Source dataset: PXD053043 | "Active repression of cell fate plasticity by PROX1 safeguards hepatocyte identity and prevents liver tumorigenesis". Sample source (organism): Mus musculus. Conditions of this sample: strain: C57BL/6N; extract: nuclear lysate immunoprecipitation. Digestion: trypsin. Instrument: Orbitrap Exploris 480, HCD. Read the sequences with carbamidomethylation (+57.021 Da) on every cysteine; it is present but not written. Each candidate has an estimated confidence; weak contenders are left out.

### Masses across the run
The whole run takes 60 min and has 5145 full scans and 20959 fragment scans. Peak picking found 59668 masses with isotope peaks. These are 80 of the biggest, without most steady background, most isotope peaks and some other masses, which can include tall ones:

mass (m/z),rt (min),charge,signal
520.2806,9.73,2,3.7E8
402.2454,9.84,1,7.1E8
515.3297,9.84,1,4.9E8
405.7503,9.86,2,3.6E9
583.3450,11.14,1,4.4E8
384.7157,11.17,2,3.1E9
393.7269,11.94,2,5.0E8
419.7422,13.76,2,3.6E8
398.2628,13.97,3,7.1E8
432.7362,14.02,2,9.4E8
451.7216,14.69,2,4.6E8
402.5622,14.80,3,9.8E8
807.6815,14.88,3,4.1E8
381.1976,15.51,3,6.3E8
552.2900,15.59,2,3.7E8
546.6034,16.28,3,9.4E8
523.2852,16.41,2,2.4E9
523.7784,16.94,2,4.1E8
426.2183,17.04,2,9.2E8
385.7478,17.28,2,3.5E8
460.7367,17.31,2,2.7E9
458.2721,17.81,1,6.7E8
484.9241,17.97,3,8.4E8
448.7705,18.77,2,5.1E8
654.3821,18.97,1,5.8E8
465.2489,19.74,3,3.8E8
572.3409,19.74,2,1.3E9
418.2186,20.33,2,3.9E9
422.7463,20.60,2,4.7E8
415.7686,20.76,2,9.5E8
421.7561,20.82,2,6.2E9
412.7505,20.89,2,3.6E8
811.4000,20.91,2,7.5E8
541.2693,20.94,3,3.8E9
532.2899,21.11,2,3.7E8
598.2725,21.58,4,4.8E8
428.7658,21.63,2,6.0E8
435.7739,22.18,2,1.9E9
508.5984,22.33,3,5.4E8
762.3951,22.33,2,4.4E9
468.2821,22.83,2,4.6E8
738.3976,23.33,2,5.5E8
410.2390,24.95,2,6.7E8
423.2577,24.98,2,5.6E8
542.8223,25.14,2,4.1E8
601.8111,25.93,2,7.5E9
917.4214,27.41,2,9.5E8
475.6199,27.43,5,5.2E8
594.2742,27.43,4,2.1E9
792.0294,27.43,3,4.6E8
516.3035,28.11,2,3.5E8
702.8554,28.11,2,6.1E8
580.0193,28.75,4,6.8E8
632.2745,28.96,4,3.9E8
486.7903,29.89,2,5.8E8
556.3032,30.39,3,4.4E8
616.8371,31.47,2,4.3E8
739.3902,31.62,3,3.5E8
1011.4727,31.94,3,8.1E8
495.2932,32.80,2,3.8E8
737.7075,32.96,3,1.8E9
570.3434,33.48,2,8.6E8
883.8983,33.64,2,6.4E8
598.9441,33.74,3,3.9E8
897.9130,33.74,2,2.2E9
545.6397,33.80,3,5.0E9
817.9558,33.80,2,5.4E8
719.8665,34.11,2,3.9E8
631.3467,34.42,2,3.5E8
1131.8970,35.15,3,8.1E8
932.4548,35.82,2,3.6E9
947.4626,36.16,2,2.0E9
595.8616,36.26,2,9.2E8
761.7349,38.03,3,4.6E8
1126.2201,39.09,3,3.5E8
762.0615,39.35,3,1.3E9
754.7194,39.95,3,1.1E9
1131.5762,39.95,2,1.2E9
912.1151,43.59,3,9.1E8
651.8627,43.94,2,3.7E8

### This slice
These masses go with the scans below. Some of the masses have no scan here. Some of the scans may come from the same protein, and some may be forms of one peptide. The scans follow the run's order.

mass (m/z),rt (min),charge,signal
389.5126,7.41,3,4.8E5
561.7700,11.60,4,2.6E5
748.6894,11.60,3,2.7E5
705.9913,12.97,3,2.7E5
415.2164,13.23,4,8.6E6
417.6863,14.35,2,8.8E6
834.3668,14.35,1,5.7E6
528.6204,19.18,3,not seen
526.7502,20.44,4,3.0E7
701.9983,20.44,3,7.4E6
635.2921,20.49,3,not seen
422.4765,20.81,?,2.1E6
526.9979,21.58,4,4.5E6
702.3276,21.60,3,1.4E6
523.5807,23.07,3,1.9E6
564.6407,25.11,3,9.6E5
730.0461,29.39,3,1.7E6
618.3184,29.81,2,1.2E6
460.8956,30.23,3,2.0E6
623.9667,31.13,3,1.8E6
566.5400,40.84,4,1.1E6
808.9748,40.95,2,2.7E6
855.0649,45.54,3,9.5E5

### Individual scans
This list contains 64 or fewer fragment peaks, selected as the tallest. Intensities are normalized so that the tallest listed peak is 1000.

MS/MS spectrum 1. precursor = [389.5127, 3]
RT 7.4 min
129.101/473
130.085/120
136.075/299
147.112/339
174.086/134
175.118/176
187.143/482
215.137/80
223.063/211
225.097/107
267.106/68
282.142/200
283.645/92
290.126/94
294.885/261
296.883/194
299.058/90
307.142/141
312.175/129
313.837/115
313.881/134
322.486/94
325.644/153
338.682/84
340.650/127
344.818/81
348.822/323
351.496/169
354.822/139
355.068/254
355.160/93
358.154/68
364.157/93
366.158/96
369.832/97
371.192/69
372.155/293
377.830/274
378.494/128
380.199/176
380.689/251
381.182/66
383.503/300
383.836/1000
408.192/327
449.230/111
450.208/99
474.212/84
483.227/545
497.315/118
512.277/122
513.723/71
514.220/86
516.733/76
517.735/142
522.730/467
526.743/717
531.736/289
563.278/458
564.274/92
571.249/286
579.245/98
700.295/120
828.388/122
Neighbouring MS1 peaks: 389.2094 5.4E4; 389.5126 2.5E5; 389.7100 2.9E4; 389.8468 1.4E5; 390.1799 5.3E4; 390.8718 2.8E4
Suggested sequence: NSHKEYTCK (0.99)
Peak annotations:
129.101/473 (y1-H2O)
130.085/120 (y1-NH3)
136.075/299 (Y immonium)
147.112/339 (y1)
174.086/134 (a2)
175.118/176 (?)
187.143/482 (?)
215.137/80 (?)
223.063/211 (?)
225.097/107 (?)
267.106/68 (?)
282.142/200 (?)
283.645/92 (?)
290.126/94 (b5-NH3^2)
294.885/261 (?)
296.883/194 (?)
299.058/90 (?)
307.142/141 (y2)
312.175/129 (?)
313.837/115 (?)
313.881/134 (?)
322.486/94 (y7^3)
325.644/153 (?)
338.682/84 (?)
340.650/127 (?)
344.818/81 (?)
348.822/323 (?)
351.496/169 (y8^3)
354.822/139 (?)
355.068/254 (?)
355.160/93 (?)
358.154/68 (?)
364.157/93 (?)
366.158/96 (?)
369.832/97 (?)
371.192/69 (?)
372.155/293 (?)
377.830/274 (?)
378.494/128 (?)
380.199/176 (?)
380.689/251 (?)
381.182/66 (?)
383.503/300 (?)
383.836/1000 (p-NH3^3)
408.192/327 (y3)
449.230/111 (?)
450.208/99 (b4-NH3)
474.212/84 (?)
483.227/545 (y7^2)
497.315/118 (?)
512.277/122 (?)
513.723/71 (?)
514.220/86 (?)
516.733/76 (?)
517.735/142 (y8-H2O^2)
522.730/467 (?)
526.743/717 (y8^2)
531.736/289 (?)
563.278/458 (?)
564.274/92 (?)
571.249/286 (y4)
579.245/98 (b5-NH3)
700.295/120 (y5)
828.388/122 (y6)

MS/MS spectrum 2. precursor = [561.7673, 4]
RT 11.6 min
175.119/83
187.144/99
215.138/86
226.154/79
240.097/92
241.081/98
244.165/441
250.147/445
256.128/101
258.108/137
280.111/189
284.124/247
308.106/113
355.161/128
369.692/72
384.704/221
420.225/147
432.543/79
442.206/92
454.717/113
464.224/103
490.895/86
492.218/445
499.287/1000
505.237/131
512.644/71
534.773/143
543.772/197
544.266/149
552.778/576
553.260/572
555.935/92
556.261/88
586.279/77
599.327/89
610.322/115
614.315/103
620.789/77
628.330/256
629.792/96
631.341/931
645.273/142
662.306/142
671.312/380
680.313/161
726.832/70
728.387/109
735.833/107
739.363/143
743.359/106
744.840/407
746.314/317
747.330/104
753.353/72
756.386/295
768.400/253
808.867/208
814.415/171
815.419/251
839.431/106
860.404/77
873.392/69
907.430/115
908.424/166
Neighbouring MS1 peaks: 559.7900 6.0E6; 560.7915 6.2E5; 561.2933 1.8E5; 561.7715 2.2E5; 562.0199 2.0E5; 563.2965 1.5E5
Suggested sequence: KEEEETPKAESTEQEPSAPK (0.90)
Peak annotations:
175.119/83 (?)
187.144/99 (?)
215.138/86 (?)
226.154/79 (y2-H2O)
240.097/92 (?)
241.081/98 (?)
244.165/441 (y2)
250.147/445 (y5^2)
256.128/101 (internal PSA)
258.108/137 (?)
280.111/189 (?)
284.124/247 (?)
308.106/113 (?)
355.161/128 (internal QEP)
369.692/72 (y7-H2O^2)
384.704/221 (?)
420.225/147 (?)
432.543/79 (?)
442.206/92 (?)
454.717/113 (?)
464.224/103 (?)
490.895/86 (?)
492.218/445 (?)
499.287/1000 (y5)
505.237/131 (?)
512.644/71 (?)
534.773/143 (?)
543.772/197 (?)
544.266/149 (?)
552.778/576 (?)
553.260/572 (?)
555.935/92 (?)
556.261/88 (?)
586.279/77 (b10^2)
599.327/89 (?)
610.322/115 (y6-H2O)
614.315/103 (internal PKAEST)
620.789/77 (b11-H2O^2)
628.330/256 (y6)
629.792/96 (b11^2)
631.341/931 (?)
645.273/142 (b5)
662.306/142 (?)
671.312/380 (b12-H2O^2)
680.313/161 (b12^2)
726.832/70 (?)
728.387/109 (?)
735.833/107 (b13-H2O^2)
739.363/143 (y7-NH3)
743.359/106 (?)
744.840/407 (b13^2)
746.314/317 (b6)
747.330/104 (?)
753.353/72 (?)
756.386/295 (y7)
768.400/253 (?)
808.867/208 (b14^2)
814.415/171 (?)
815.419/251 (?)
839.431/106 (?)
860.404/77 (?)
873.392/69 (b15^2)
907.430/115 (?)
908.424/166 (?)

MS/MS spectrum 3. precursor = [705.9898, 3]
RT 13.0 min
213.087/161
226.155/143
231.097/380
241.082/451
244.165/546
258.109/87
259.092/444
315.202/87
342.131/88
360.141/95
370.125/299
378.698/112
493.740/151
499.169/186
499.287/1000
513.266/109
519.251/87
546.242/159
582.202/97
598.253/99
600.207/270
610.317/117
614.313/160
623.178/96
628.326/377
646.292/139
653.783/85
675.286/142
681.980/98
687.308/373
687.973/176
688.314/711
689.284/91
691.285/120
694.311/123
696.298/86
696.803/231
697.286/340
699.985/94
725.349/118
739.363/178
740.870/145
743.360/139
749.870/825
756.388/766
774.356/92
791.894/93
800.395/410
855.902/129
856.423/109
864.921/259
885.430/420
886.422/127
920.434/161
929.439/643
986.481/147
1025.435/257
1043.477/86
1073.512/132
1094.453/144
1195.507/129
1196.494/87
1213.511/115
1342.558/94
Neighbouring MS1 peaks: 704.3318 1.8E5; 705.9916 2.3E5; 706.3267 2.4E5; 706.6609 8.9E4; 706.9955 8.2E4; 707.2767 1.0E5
Relative to scan 2, the neutral mass is about 128.09 Da lighter. Shared peaks include scan 2's y2, y5, y6 and y7.
Suggested sequence: EEEETPKAESTEQEPSAPK (0.99)
Peak annotations:
213.087/161 (?)
226.155/143 (y2-H2O)
231.097/380 (a2)
241.082/451 (b2-H2O)
244.165/546 (y2)
258.109/87 (internal EQ)
259.092/444 (b2)
315.202/87 (y3)
342.131/88 (?)
360.141/95 (a3)
370.125/299 (b3-H2O)
378.698/112 (y7^2)
493.740/151 (y9^2)
499.169/186 (b4-H2O)
499.287/1000 (y5)
513.266/109 (internal PKAES)
519.251/87 (?)
546.242/159 (?)
582.202/97 (?)
598.253/99 (?)
600.207/270 (b5-H2O)
610.317/117 (y6-H2O)
614.313/160 (internal PKAEST)
623.178/96 (?)
628.326/377 (y6)
646.292/139 (?)
653.783/85 (?)
675.286/142 (?)
681.980/98 (?)
687.308/373 (?)
687.973/176 (?)
688.314/711 (?)
689.284/91 (?)
691.285/120 (?)
694.311/123 (?)
696.298/86 (?)
696.803/231 (?)
697.286/340 (?)
699.985/94 (p-H2O^3)
725.349/118 (?)
739.363/178 (y7-NH3)
740.870/145 (y14-H2O^2)
743.360/139 (?)
749.870/825 (y14^2)
756.388/766 (y7)
774.356/92 (?)
791.894/93 (?)
800.395/410 (y15^2)
855.902/129 (y16-H2O^2)
856.423/109 (?)
864.921/259 (y16^2)
885.430/420 (y8)
886.422/127 (?)
920.434/161 (y17-H2O^2)
929.439/643 (y17^2)
986.481/147 (y9)
1025.435/257 (b9-H2O)
1043.477/86 (?)
1073.512/132 (y10)
1094.453/144 (?)
1195.507/129 (?)
1196.494/87 (?)
1213.511/115 (b11-H2O)
1342.558/94 (b12-H2O)

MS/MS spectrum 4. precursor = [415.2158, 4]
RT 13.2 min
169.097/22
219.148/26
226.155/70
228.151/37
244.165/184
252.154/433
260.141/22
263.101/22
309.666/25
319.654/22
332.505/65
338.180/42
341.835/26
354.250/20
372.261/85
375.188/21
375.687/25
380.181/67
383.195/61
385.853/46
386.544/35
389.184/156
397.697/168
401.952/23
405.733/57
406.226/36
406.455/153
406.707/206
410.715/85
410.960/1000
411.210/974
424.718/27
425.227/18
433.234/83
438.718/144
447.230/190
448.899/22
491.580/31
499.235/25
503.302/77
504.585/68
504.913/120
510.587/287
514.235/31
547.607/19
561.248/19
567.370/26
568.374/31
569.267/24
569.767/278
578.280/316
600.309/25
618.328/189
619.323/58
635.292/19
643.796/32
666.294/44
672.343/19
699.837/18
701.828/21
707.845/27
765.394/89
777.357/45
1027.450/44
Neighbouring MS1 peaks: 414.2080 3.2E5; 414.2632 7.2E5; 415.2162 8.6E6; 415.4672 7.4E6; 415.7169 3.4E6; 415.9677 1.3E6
Suggested sequence: KGEADRHVFDMKPK (0.99)
Peak annotations:
169.097/22 (b2-NH3)
219.148/26 (?)
226.155/70 (y2-H2O)
228.151/37 (?)
244.165/184 (y2)
252.154/433 (y4^2)
260.141/22 (internal MK)
263.101/22 (internal FD)
309.666/25 (y5^2)
319.654/22 (?)
332.505/65 (?)
338.180/42 (?)
341.835/26 (?)
354.250/20 (y3-H2O)
372.261/85 (y3)
375.188/21 (?)
375.687/25 (?)
380.181/67 (?)
383.195/61 (y6^2)
385.853/46 (b10^3)
386.544/35 (y9^3)
389.184/156 (b7-NH3^2)
397.697/168 (b7^2)
401.952/23 (?)
405.733/57 (?)
406.226/36 (?)
406.455/153 (?)
406.707/206 (?)
410.715/85 (p-H2O^4)
410.960/1000 (p-NH3^4)
411.210/974 (p-NH3^4 isotope)
424.718/27 (?)
425.227/18 (?)
433.234/83 (?)
438.718/144 (b8-NH3^2)
447.230/190 (b8^2)
448.899/22 (?)
491.580/31 (y12^3)
499.235/25 (?)
503.302/77 (y4)
504.585/68 (b13^3)
504.913/120 (?)
510.587/287 (y13^3)
514.235/31 (?)
547.607/19 (?)
561.248/19 (?)
567.370/26 (?)
568.374/31 (?)
569.267/24 (b10-H2O^2)
569.767/278 (b10-NH3^2)
578.280/316 (b10^2)
600.309/25 (y5-H2O)
618.328/189 (y5)
619.323/58 (?)
635.292/19 (b11-NH3^2)
643.796/32 (b11^2)
666.294/44 (?)
672.343/19 (y11^2)
699.837/18 (?)
701.828/21 (?)
707.845/27 (b12^2)
765.394/89 (y6)
777.357/45 (b7-NH3)
1027.450/44 (?)

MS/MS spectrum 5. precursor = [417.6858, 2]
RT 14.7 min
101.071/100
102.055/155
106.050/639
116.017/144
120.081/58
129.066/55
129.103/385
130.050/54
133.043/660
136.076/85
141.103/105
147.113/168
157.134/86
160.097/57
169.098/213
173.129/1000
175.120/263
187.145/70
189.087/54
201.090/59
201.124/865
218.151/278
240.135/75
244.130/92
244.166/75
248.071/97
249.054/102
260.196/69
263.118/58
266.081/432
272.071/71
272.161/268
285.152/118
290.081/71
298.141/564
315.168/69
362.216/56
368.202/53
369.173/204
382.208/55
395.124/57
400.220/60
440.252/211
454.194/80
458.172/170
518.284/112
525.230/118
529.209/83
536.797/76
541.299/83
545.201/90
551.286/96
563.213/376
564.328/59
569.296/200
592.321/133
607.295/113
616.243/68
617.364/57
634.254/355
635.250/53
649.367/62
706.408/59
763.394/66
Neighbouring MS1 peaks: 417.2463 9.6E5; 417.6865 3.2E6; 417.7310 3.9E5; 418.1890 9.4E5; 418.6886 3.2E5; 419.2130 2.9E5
Suggested sequence: SLAPAECS (0.99)
Peak annotations:
101.071/100 (?)
102.055/155 (E immonium)
106.050/639 (y1)
116.017/144 (?)
120.081/58 (?)
129.066/55 (?)
129.103/385 (?)
130.050/54 (?)
133.043/660 (C(cam) immonium)
136.076/85 (?)
141.103/105 (internal AP-CO)
147.113/168 (?)
157.134/86 (?)
160.097/57 (?)
169.098/213 (internal AP)
173.129/1000 (a2)
175.120/263 (?)
187.145/70 (?)
189.087/54 (?)
201.090/59 (?)
201.124/865 (b2)
218.151/278 (?)
240.135/75 (internal APA)
244.130/92 (?)
244.166/75 (a3)
248.071/97 (y2-H2O)
249.054/102 (?)
260.196/69 (?)
263.118/58 (?)
266.081/432 (y2)
272.071/71 (internal EC-H2O)
272.161/268 (b3)
285.152/118 (?)
290.081/71 (internal EC)
298.141/564 (internal PAE)
315.168/69 (?)
362.216/56 (?)
368.202/53 (?)
369.173/204 (?)
382.208/55 (?)
395.124/57 (y3)
400.220/60 (?)
440.252/211 (b5)
454.194/80 (?)
458.172/170 (internal PAEC)
518.284/112 (?)
525.230/118 (?)
529.209/83 (?)
536.797/76 (?)
541.299/83 (a6)
545.201/90 (y5-H2O)
551.286/96 (b6-H2O)
563.213/376 (y5)
564.328/59 (?)
569.296/200 (b6)
592.321/133 (?)
607.295/113 (?)
616.243/68 (y6-H2O)
617.364/57 (?)
634.254/355 (y6)
635.250/53 (?)
649.367/62 (?)
706.408/59 (?)
763.394/66 (?)

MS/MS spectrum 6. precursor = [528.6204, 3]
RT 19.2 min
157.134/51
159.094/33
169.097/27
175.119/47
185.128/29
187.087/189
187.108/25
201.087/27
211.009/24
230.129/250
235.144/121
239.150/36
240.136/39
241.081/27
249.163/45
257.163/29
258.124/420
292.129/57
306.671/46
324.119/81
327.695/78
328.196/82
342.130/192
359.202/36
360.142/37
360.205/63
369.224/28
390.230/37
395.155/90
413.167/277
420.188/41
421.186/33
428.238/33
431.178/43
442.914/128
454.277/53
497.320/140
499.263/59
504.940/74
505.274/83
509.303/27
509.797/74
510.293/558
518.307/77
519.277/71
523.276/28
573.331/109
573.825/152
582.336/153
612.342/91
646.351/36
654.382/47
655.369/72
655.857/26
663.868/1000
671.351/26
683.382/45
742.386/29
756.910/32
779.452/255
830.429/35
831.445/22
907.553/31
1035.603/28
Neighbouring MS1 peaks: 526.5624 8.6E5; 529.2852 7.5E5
Suggested sequence: unknown

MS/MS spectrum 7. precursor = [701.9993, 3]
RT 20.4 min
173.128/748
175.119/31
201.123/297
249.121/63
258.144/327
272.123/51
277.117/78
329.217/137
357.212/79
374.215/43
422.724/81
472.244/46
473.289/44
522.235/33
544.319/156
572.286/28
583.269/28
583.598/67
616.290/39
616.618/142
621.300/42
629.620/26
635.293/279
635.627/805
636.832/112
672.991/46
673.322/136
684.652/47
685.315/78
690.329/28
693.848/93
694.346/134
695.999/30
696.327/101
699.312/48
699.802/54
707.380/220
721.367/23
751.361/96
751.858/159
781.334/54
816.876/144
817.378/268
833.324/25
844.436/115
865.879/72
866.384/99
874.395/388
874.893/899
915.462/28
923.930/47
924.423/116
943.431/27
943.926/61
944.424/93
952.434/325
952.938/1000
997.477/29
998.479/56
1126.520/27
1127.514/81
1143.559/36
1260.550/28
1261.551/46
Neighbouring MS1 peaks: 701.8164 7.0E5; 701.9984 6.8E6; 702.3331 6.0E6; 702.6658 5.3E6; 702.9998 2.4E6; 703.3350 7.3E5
Suggested sequence: SLGVDMDDKNNAHYAVQAR (0.99)
Peak annotations:
173.128/748 (a2)
175.119/31 (y1)
201.123/297 (b2)
249.121/63 (?)
258.144/327 (b3)
272.123/51 (internal GVD)
277.117/78 (?)
329.217/137 (a4)
357.212/79 (b4)
374.215/43 (y3)
422.724/81 (y7^2)
472.244/46 (b5)
473.289/44 (y4)
522.235/33 (?)
544.319/156 (y5)
572.286/28 (y10^2)
583.269/28 (?)
583.598/67 (?)
616.290/39 (y16^3)
616.618/142 (?)
621.300/42 (?)
629.620/26 (?)
635.293/279 (y17^3)
635.627/805 (?)
636.832/112 (?)
672.991/46 (y18^3)
673.322/136 (?)
684.652/47 (?)
685.315/78 (?)
690.329/28 (?)
693.848/93 (y12^2)
694.346/134 (y12^2 isotope)
695.999/30 (p-H2O^3)
696.327/101 (p-NH3^3)
699.312/48 (b13^2)
699.802/54 (?)
707.380/220 (y6)
721.367/23 (?)
751.361/96 (y13^2)
751.858/159 (y13^2 isotope)
781.334/54 (?)
816.876/144 (y14^2)
817.378/268 (y14^2 isotope)
833.324/25 (b8)
844.436/115 (y7)
865.879/72 (b16^2)
866.384/99 (b16^2 isotope)
874.395/388 (y15^2)
874.893/899 (?)
915.462/28 (y8)
923.930/47 (y16^2)
924.423/116 (?)
943.431/27 (b9-H2O)
943.926/61 (y17-NH3^2)
944.424/93 (y17-NH3^2 isotope)
952.434/325 (y17^2)
952.938/1000 (?)
997.477/29 (?)
998.479/56 (?)
1126.520/27 (y10-NH3)
1127.514/81 (?)
1143.559/36 (y10)
1260.550/28 (b12)
1261.551/46 (?)

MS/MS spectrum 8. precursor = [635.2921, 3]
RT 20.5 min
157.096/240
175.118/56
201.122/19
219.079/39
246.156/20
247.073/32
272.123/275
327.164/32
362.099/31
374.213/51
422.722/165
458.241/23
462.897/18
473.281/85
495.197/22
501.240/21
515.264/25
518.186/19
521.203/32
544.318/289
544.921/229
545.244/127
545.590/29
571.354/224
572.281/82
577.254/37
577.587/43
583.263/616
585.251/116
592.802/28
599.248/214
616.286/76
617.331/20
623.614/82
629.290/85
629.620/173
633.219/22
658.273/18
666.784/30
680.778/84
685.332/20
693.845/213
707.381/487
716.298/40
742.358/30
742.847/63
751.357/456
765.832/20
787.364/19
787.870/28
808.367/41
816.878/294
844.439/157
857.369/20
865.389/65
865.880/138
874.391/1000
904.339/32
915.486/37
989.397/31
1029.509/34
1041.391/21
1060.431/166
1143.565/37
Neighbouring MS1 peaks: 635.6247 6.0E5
Compared with scan 7, this peptide measures about 200.12 Da lighter. The peaks in common include scan 7's y7^2, y10, y10^2, y12^2, y13^2, y14^2, y15^2 and y16^3. Shifted by that mass, divided by the ion's charge: scan 7's b4 to 157.096 (b2 here), b5 to 272.123 (b3 here), b12 to 1060.431 (b10 here), b13^2 to 599.248 (b11^2 here), b16^2 to 765.832 (b14^2 here).
Suggested sequence: GVDMDDKNNAHYAVQAR (0.99)
Peak annotations:
157.096/240 (b2)
175.118/56 (y1)
201.122/19 (?)
219.079/39 (internal DM-CO)
246.156/20 (y2)
247.073/32 (internal DM)
272.123/275 (b3)
327.164/32 (?)
362.099/31 (internal DMD)
374.213/51 (y3)
422.722/165 (y7^2)
458.241/23 (y8^2)
462.897/18 (?)
473.281/85 (y4)
495.197/22 (b9^2)
501.240/21 (?)
515.264/25 (y9^2)
518.186/19 (b5)
521.203/32 (?)
544.318/289 (y5)
544.921/229 (y14^3)
545.244/127 (?)
545.590/29 (?)
571.354/224 (?)
572.281/82 (y10^2)
577.254/37 (?)
577.587/43 (?)
583.263/616 (y15^3)
585.251/116 (?)
592.802/28 (?)
599.248/214 (b11^2)
616.286/76 (y16^3)
617.331/20 (?)
623.614/82 (?)
629.290/85 (p-H2O^3)
629.620/173 (p-NH3^3)
633.219/22 (b6)
658.273/18 (?)
666.784/30 (?)
680.778/84 (b12^2)
685.332/20 (y12-NH3^2)
693.845/213 (y12^2)
707.381/487 (y6)
716.298/40 (b13^2)
742.358/30 (y13-H2O^2)
742.847/63 (y13-NH3^2)
751.357/456 (y13^2)
765.832/20 (b14^2)
787.364/19 (?)
787.870/28 (?)
808.367/41 (y14-NH3^2)
816.878/294 (y14^2)
844.439/157 (y7)
857.369/20 (?)
865.389/65 (?)
865.880/138 (y15-NH3^2)
874.391/1000 (y15^2)
904.339/32 (?)
915.486/37 (?)
989.397/31 (b9)
1029.509/34 (y9)
1041.391/21 (?)
1060.431/166 (b10)
1143.565/37 (y10)

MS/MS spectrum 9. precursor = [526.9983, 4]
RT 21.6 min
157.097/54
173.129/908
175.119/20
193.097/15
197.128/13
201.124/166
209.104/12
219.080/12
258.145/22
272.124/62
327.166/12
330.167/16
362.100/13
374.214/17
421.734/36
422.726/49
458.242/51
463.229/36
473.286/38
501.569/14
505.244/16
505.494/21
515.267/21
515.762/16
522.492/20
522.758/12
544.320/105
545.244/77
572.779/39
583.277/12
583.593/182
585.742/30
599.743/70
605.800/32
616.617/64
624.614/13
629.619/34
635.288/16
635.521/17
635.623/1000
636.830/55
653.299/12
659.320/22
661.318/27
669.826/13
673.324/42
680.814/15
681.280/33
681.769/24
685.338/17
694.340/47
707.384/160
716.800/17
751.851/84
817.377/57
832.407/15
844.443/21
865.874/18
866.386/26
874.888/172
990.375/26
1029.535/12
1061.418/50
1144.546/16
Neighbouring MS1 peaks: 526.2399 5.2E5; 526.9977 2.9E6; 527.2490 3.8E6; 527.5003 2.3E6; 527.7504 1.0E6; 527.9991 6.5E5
Compared with scan 7, the neutral mass is about 0.99 Da heavier. The peaks in common include that scan's b3, y1, y3, y4, y5, y6, y7 and y7^2. Moved by the same mass, divided by the ion's charge: that scan's b16^2 to 866.386, y10 to 1144.546, y10^2 to 572.779, y12^2 to 694.340, y13^2 to 751.851.
Suggested sequence: SLGVDMDDKN[Deamidated]NAHYAVQAR (0.80); alternatively SLGVDMDDKNN[Deamidated]AHYAVQAR (0.15)
Positional isomers that this scan does not fully resolve.
Peak annotations (best match):
157.097/54 (internal GV)
173.129/908 (a2)
175.119/20 (y1)
193.097/15 (?)
197.128/13 (?)
201.124/166 (b2)
209.104/12 (internal AH)
219.080/12 (?)
258.145/22 (b3)
272.124/62 (internal GVD)
327.166/12 (?)
330.167/16 (?)
362.100/13 (internal DMD)
374.214/17 (y3)
421.734/36 (?)
422.726/49 (y7^2)
458.242/51 (y8^2)
463.229/36 (y12^3)
473.286/38 (y4)
501.569/14 (y13^3)
505.244/16 (y18^4)
505.494/21 (y18^4 isotope)
515.267/21 (y9^2)
515.762/16 (?)
522.492/20 (p-H2O^4)
522.758/12 (?)
544.320/105 (y5)
545.244/77 (?)
572.779/39 (y10^2)
583.277/12 (?)
583.593/182 (y15^3)
585.742/30 (?)
599.743/70 (?)
605.800/32 (?)
616.617/64 (y16^3)
624.614/13 (?)
629.619/34 (?)
635.288/16 (?)
635.521/17 (?)
635.623/1000 (y17^3)
636.830/55 (y11^2)
653.299/12 (?)
659.320/22 (?)
661.318/27 (?)
669.826/13 (?)
673.324/42 (y18^3)
680.814/15 (?)
681.280/33 (?)
681.769/24 (?)
685.338/17 (y12-H2O^2)
694.340/47 (y12^2)
707.384/160 (y6)
716.800/17 (?)
751.851/84 (y13^2)
817.377/57 (y14^2)
832.407/15 (?)
844.443/21 (y7)
865.874/18 (y15-H2O^2)
866.386/26 (b16^2)
874.888/172 (y15^2)
990.375/26 (?)
1029.535/12 (y9)
1061.418/50 (?)
1144.546/16 (y10)

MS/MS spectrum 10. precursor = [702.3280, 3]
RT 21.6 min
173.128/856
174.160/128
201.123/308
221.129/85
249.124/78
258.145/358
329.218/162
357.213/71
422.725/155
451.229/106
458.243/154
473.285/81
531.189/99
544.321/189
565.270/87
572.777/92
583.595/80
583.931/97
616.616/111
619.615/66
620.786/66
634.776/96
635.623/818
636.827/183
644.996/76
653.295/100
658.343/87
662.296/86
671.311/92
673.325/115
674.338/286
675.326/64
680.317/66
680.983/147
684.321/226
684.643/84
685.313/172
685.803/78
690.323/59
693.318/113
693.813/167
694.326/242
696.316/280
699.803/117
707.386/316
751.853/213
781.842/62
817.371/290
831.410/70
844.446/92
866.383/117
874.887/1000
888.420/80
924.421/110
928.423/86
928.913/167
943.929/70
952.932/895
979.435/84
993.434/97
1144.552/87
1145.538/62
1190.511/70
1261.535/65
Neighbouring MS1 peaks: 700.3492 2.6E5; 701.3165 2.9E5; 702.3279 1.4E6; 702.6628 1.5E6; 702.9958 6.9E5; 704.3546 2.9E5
Compared with scan 7, the neutral mass is about 0.99 Da heavier. Shared peaks include that scan's b2, b3, b4, y4, y5, y6, y7 and y7^2. Shifted by that mass, divided by the ion's charge: that scan's b12 to 1261.535, b13^2 to 699.803, b16^2 to 866.383, y10 to 1144.552, y10^2 to 572.777.
Suggested sequence: SLGVDMDDKNN[Deamidated]AHYAVQAR (0.65); alternatively SLGVDMDDKN[Deamidated]NAHYAVQAR (0.35)
Positional isomers that this scan does not fully resolve.
Peak annotations (best match):
173.128/856 (a2)
174.160/128 (?)
201.123/308 (b2)
221.129/85 (?)
249.124/78 (?)
258.145/358 (b3)
329.218/162 (a4)
357.213/71 (b4)
422.725/155 (y7^2)
451.229/106 (?)
458.243/154 (y8^2)
473.285/81 (y4)
531.189/99 (?)
544.321/189 (y5)
565.270/87 (?)
572.777/92 (y10^2)
583.595/80 (?)
583.931/97 (?)
616.616/111 (y16^3)
619.615/66 (?)
620.786/66 (?)
634.776/96 (?)
635.623/818 (y17^3)
636.827/183 (y11^2)
644.996/76 (?)
653.295/100 (?)
658.343/87 (?)
662.296/86 (?)
671.311/92 (?)
673.325/115 (?)
674.338/286 (?)
675.326/64 (?)
680.317/66 (?)
680.983/147 (?)
684.321/226 (?)
684.643/84 (?)
685.313/172 (?)
685.803/78 (?)
690.323/59 (?)
693.318/113 (?)
693.813/167 (?)
694.326/242 (?)
696.316/280 (?)
699.803/117 (b13^2)
707.386/316 (y6)
751.853/213 (y13^2)
781.842/62 (?)
817.371/290 (y14^2)
831.410/70 (?)
844.446/92 (y7)
866.383/117 (b16^2)
874.887/1000 (y15^2)
888.420/80 (?)
924.421/110 (y16^2)
928.423/86 (?)
928.913/167 (?)
943.929/70 (y17-H2O^2)
952.932/895 (y17^2)
979.435/84 (?)
993.434/97 (?)
1144.552/87 (y10)
1145.538/62 (?)
1190.511/70 (b11)
1261.535/65 (b12)

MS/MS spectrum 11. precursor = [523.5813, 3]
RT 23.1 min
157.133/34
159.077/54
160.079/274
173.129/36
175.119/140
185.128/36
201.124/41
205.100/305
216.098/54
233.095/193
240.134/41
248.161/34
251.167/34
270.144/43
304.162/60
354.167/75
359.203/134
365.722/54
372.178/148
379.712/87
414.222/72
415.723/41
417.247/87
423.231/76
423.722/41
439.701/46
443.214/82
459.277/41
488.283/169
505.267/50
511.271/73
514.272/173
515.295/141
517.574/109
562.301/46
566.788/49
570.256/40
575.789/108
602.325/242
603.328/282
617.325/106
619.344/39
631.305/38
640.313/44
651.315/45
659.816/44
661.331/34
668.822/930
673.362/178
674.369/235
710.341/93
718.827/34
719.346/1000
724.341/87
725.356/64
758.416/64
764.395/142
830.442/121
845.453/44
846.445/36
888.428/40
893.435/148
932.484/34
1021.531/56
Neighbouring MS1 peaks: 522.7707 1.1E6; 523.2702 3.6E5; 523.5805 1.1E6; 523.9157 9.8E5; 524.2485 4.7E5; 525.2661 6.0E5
Suggested sequence: MTGEEKEFEAIER (0.99)
Peak annotations:
157.133/34 (internal AI-CO)
159.077/54 (internal TG)
160.079/274 (?)
173.129/36 (?)
175.119/140 (y1)
185.128/36 (internal AI)
201.124/41 (?)
205.100/305 (a2)
216.098/54 (?)
233.095/193 (b2)
240.134/41 (?)
248.161/34 (?)
251.167/34 (?)
270.144/43 (?)
304.162/60 (y2)
354.167/75 (?)
359.203/134 (?)
365.722/54 (?)
372.178/148 (?)
379.712/87 (?)
414.222/72 (?)
415.723/41 (?)
417.247/87 (y3)
423.231/76 (?)
423.722/41 (?)
439.701/46 (?)
443.214/82 (internal EAIE)
459.277/41 (?)
488.283/169 (y4)
505.267/50 (?)
511.271/73 (y8^2)
514.272/173 (?)
515.295/141 (?)
517.574/109 (p-H2O^3)
562.301/46 (?)
566.788/49 (y9-H2O^2)
570.256/40 (?)
575.789/108 (y9^2)
602.325/242 (?)
603.328/282 (?)
617.325/106 (y5)
619.344/39 (?)
631.305/38 (y10-H2O^2)
640.313/44 (y10^2)
651.315/45 (?)
659.816/44 (y11-H2O^2)
661.331/34 (?)
668.822/930 (y11^2)
673.362/178 (?)
674.369/235 (?)
710.341/93 (y12-H2O^2)
718.827/34 (?)
719.346/1000 (y12^2)
724.341/87 (?)
725.356/64 (?)
758.416/64 (?)
764.395/142 (y6)
830.442/121 (?)
845.453/44 (?)
846.445/36 (?)
888.428/40 (?)
893.435/148 (y7)
932.484/34 (?)
1021.531/56 (y8)

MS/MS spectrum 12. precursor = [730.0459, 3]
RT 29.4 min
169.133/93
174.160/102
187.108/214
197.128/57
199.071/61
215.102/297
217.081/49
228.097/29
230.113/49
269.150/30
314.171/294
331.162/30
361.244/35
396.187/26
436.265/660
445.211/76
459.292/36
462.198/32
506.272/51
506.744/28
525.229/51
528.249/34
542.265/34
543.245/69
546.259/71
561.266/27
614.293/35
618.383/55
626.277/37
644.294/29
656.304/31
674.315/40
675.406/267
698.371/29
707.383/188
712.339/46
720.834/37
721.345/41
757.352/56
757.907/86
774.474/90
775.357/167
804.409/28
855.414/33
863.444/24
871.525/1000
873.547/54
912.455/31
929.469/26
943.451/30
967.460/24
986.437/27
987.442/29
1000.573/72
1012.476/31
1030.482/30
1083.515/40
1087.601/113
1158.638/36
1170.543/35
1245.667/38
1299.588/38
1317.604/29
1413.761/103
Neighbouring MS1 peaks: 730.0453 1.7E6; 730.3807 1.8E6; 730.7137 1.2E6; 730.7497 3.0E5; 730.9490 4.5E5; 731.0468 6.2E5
Suggested sequence: DVVMTQTPASASEPVGGTVTIK (0.75)
Peak annotations:
169.133/93 (internal PV-CO)
174.160/102 (?)
187.108/214 (a2)
197.128/57 (internal PV)
199.071/61 (internal SE-H2O)
215.102/297 (b2)
217.081/49 (internal SE)
228.097/29 (?)
230.113/49 (internal TQ)
269.150/30 (?)
314.171/294 (b3)
331.162/30 (internal TQT)
361.244/35 (y3)
396.187/26 (?)
436.265/660 (y9^2)
445.211/76 (b4)
459.292/36 (?)
462.198/32 (?)
506.272/51 (?)
506.744/28 (?)
525.229/51 (?)
528.249/34 (b5-H2O)
542.265/34 (?)
543.245/69 (internal PASASE)
546.259/71 (b5)
561.266/27 (?)
614.293/35 (?)
618.383/55 (y6)
626.277/37 (?)
644.294/29 (?)
656.304/31 (b6-H2O)
674.315/40 (b6)
675.406/267 (y7)
698.371/29 (y15-H2O^2)
707.383/188 (y15^2)
712.339/46 (?)
720.834/37 (?)
721.345/41 (?)
757.352/56 (b7-H2O)
757.907/86 (y16^2)
774.474/90 (y8)
775.357/167 (?)
804.409/28 (?)
855.414/33 (?)
863.444/24 (?)
871.525/1000 (y9)
873.547/54 (?)
912.455/31 (?)
929.469/26 (y19-NH3^2)
943.451/30 (b9)
967.460/24 (?)
986.437/27 (?)
987.442/29 (?)
1000.573/72 (y10)
1012.476/31 (b10-H2O)
1030.482/30 (b10)
1083.515/40 (b11-H2O)
1087.601/113 (y11)
1158.638/36 (y12)
1170.543/35 (b12-H2O)
1245.667/38 (y13)
1299.588/38 (b13-H2O)
1317.604/29 (b13)
1413.761/103 (y15)

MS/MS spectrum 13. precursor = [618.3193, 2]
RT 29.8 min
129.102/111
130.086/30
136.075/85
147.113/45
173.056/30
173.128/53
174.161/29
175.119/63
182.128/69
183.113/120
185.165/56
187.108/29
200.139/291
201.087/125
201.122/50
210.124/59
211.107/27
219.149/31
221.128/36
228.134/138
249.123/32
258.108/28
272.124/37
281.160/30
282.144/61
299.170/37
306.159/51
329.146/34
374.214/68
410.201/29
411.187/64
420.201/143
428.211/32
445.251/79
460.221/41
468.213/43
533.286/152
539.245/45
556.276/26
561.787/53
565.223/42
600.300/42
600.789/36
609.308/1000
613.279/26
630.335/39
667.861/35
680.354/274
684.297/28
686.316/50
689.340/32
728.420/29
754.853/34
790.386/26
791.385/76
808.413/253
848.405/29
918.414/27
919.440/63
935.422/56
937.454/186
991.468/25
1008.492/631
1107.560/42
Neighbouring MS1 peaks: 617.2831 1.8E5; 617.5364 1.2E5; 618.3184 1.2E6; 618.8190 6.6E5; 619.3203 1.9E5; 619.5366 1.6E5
Suggested sequence: QVAEQFLNMR (0.90)
Peak annotations:
129.102/111 (?)
130.086/30 (?)
136.075/85 (?)
147.113/45 (?)
173.056/30 (?)
173.128/53 (?)
174.161/29 (?)
175.119/63 (y1)
182.128/69 (?)
183.113/120 (?)
185.165/56 (?)
187.108/29 (?)
200.139/291 (a2)
201.087/125 (internal AE)
201.122/50 (?)
210.124/59 (b2-H2O)
211.107/27 (b2-NH3)
219.149/31 (?)
221.128/36 (?)
228.134/138 (b2)
249.123/32 (?)
258.108/28 (internal EQ)
272.124/37 (?)
281.160/30 (b3-H2O)
282.144/61 (b3-NH3)
299.170/37 (b3)
306.159/51 (y2)
329.146/34 (internal AEQ)
374.214/68 (?)
410.201/29 (b4-H2O)
411.187/64 (b4-NH3)
420.201/143 (y3)
428.211/32 (b4)
445.251/79 (?)
460.221/41 (?)
468.213/43 (?)
533.286/152 (y4)
539.245/45 (b5-NH3)
556.276/26 (b5)
561.787/53 (?)
565.223/42 (?)
600.300/42 (?)
600.789/36 (?)
609.308/1000 (p-H2O^2)
613.279/26 (?)
630.335/39 (?)
667.861/35 (?)
680.354/274 (y5)
684.297/28 (?)
686.316/50 (b6-NH3)
689.340/32 (?)
728.420/29 (?)
754.853/34 (?)
790.386/26 (?)
791.385/76 (y6-NH3)
808.413/253 (y6)
848.405/29 (?)
918.414/27 (?)
919.440/63 (y7-H2O)
935.422/56 (?)
937.454/186 (y7)
991.468/25 (y8-NH3)
1008.492/631 (y8)
1107.560/42 (y9)

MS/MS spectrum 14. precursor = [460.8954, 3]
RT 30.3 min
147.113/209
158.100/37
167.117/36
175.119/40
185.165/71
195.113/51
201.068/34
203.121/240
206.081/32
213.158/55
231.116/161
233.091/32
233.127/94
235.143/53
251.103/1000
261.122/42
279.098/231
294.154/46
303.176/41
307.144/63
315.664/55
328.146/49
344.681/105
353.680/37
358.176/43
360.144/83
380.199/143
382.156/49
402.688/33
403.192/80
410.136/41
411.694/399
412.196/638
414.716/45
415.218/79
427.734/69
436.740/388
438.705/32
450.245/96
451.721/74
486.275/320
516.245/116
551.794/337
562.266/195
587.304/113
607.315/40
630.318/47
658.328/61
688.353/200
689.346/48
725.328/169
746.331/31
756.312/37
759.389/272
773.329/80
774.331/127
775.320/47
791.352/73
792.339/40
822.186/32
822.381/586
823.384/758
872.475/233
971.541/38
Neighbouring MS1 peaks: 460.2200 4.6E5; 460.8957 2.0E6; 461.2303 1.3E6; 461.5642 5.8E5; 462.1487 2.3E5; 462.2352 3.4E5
Suggested sequence: DYMVLATHFQR (0.99)
Peak annotations:
147.113/209 (?)
158.100/37 (?)
167.117/36 (?)
175.119/40 (y1)
185.165/71 (internal VL-CO)
195.113/51 (?)
201.068/34 (?)
203.121/240 (internal MV-CO)
206.081/32 (?)
213.158/55 (internal VL)
231.116/161 (internal MV)
233.091/32 (?)
233.127/94 (?)
235.143/53 (?)
251.103/1000 (a2)
261.122/42 (?)
279.098/231 (b2)
294.154/46 (y4^2)
303.176/41 (y2)
307.144/63 (?)
315.664/55 (?)
328.146/49 (?)
344.681/105 (y5^2)
353.680/37 (?)
358.176/43 (?)
360.144/83 (?)
380.199/143 (y6^2)
382.156/49 (?)
402.688/33 (?)
403.192/80 (?)
410.136/41 (b3)
411.694/399 (?)
412.196/638 (?)
414.716/45 (?)
415.218/79 (?)
427.734/69 (y7-H2O^2)
436.740/388 (y7^2)
438.705/32 (?)
450.245/96 (y3)
451.721/74 (?)
486.275/320 (y8^2)
516.245/116 (?)
551.794/337 (y9^2)
562.266/195 (?)
587.304/113 (y4)
607.315/40 (?)
630.318/47 (?)
658.328/61 (?)
688.353/200 (y5)
689.346/48 (?)
725.328/169 (?)
746.331/31 (?)
756.312/37 (?)
759.389/272 (y6)
773.329/80 (?)
774.331/127 (?)
775.320/47 (?)
791.352/73 (?)
792.339/40 (?)
822.186/32 (?)
822.381/586 (?)
823.384/758 (?)
872.475/233 (y7)
971.541/38 (y8)

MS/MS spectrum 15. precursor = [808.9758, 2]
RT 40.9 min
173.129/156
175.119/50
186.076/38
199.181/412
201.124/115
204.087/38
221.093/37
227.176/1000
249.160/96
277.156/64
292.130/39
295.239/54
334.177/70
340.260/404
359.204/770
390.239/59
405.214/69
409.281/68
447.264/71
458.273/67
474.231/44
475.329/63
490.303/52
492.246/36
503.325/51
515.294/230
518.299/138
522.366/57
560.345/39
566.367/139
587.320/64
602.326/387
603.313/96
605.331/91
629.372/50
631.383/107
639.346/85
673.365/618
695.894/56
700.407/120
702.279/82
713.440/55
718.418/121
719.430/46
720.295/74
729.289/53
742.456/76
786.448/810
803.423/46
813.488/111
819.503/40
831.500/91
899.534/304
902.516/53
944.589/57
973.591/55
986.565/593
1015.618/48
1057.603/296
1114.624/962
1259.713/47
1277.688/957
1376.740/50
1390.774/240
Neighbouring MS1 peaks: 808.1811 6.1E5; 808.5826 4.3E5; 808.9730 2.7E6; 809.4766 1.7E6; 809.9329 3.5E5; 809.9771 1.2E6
Suggested sequence: LLIYAASVLASGVPSR (0.75)
Peak annotations:
173.129/156 (?)
175.119/50 (y1)
186.076/38 (?)
199.181/412 (a2)
201.124/115 (?)
204.087/38 (?)
221.093/37 (?)
227.176/1000 (b2)
249.160/96 (internal IY-CO)
277.156/64 (internal IY)
292.130/39 (?)
295.239/54 (?)
334.177/70 (?)
340.260/404 (b3)
359.204/770 (y3)
390.239/59 (internal LIY)
405.214/69 (?)
409.281/68 (?)
447.264/71 (?)
458.273/67 (y4)
474.231/44 (?)
475.329/63 (a4)
490.303/52 (?)
492.246/36 (?)
503.325/51 (b4)
515.294/230 (y5)
518.299/138 (?)
522.366/57 (?)
560.345/39 (?)
566.367/139 (?)
587.320/64 (?)
602.326/387 (y6)
603.313/96 (?)
605.331/91 (?)
629.372/50 (?)
631.383/107 (?)
639.346/85 (y13^2)
673.365/618 (y7)
695.894/56 (y14^2)
700.407/120 (?)
702.279/82 (?)
713.440/55 (?)
718.418/121 (?)
719.430/46 (?)
720.295/74 (?)
729.289/53 (?)
742.456/76 (?)
786.448/810 (y8)
803.423/46 (?)
813.488/111 (b8-H2O)
819.503/40 (?)
831.500/91 (b8)
899.534/304 (?)
902.516/53 (?)
944.589/57 (b9)
973.591/55 (?)
986.565/593 (?)
1015.618/48 (b10)
1057.603/296 (?)
1114.624/962 (y12)
1259.713/47 (?)
1277.688/957 (y13)
1376.740/50 (?)
1390.774/240 (y14)

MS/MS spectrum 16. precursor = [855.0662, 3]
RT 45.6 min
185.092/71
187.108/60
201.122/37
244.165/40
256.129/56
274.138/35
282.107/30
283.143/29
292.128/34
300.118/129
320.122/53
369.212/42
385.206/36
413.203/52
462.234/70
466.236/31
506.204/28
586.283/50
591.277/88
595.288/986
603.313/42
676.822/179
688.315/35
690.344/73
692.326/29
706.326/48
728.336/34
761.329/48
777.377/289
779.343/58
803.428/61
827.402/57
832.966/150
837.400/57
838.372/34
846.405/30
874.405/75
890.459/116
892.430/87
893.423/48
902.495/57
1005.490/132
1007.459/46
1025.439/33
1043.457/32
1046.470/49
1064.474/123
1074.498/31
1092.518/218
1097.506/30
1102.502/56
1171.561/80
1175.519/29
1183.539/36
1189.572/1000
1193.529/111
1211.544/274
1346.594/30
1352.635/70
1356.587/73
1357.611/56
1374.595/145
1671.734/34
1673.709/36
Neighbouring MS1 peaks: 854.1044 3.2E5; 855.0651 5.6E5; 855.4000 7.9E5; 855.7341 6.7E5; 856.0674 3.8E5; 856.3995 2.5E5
Suggested sequence: unidentified

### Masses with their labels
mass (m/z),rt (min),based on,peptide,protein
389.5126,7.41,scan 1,NSHKEYTCK,-
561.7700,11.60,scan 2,KEEEETPKAESTEQEPSAPK,Cpsf1
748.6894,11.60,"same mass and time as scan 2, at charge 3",KEEEETPKAESTEQEPSAPK,Cpsf1
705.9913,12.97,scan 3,EEEETPKAESTEQEPSAPK,Cpsf1
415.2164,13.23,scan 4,KGEADRHVFDMKPK,Gtpbp4
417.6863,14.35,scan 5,SLAPAECS,-
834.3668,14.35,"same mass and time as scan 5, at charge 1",SLAPAECS,-
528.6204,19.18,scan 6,unassigned,-
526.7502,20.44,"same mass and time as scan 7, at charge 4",SLGVDMDDKNNAHYAVQAR,Gtpbp4
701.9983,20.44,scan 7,SLGVDMDDKNNAHYAVQAR,Gtpbp4
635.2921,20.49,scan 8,GVDMDDKNNAHYAVQAR,Gtpbp4
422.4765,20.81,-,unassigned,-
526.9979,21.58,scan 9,SLGVDMDDKN[Deamidated]NAHYAVQAR (site uncertain),Gtpbp4
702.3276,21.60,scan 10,SLGVDMDDKNN[Deamidated]AHYAVQAR (site uncertain),Gtpbp4
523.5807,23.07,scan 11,MTGEEKEFEAIER,Cpsf1
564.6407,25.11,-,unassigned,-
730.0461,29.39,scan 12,DVVMTQTPASASEPVGGTVTIK (uncertain),-
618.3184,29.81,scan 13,QVAEQFLNMR,Uqcrc2
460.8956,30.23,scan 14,DYMVLATHFQR,Znf592
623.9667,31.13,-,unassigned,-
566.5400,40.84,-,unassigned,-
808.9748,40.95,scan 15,LLIYAASVLASGVPSR (uncertain),-
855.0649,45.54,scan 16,unassigned,-

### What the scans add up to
- Scans 2, 3 and 11: 3 peptides of Cleavage and polyadenylation specificity factor subunit 1 (Cpsf1, Q9EPU4). These scans cover residues 543-562 and 1048-1060 of its 1441 residues.
- Scans 4, 7, 8, 9 and 10: 3 peptides of GTP-binding protein 4 (Gtpbp4, Q99ME9). These scans cover residues 526-544 and 606-619 of its 634 residues.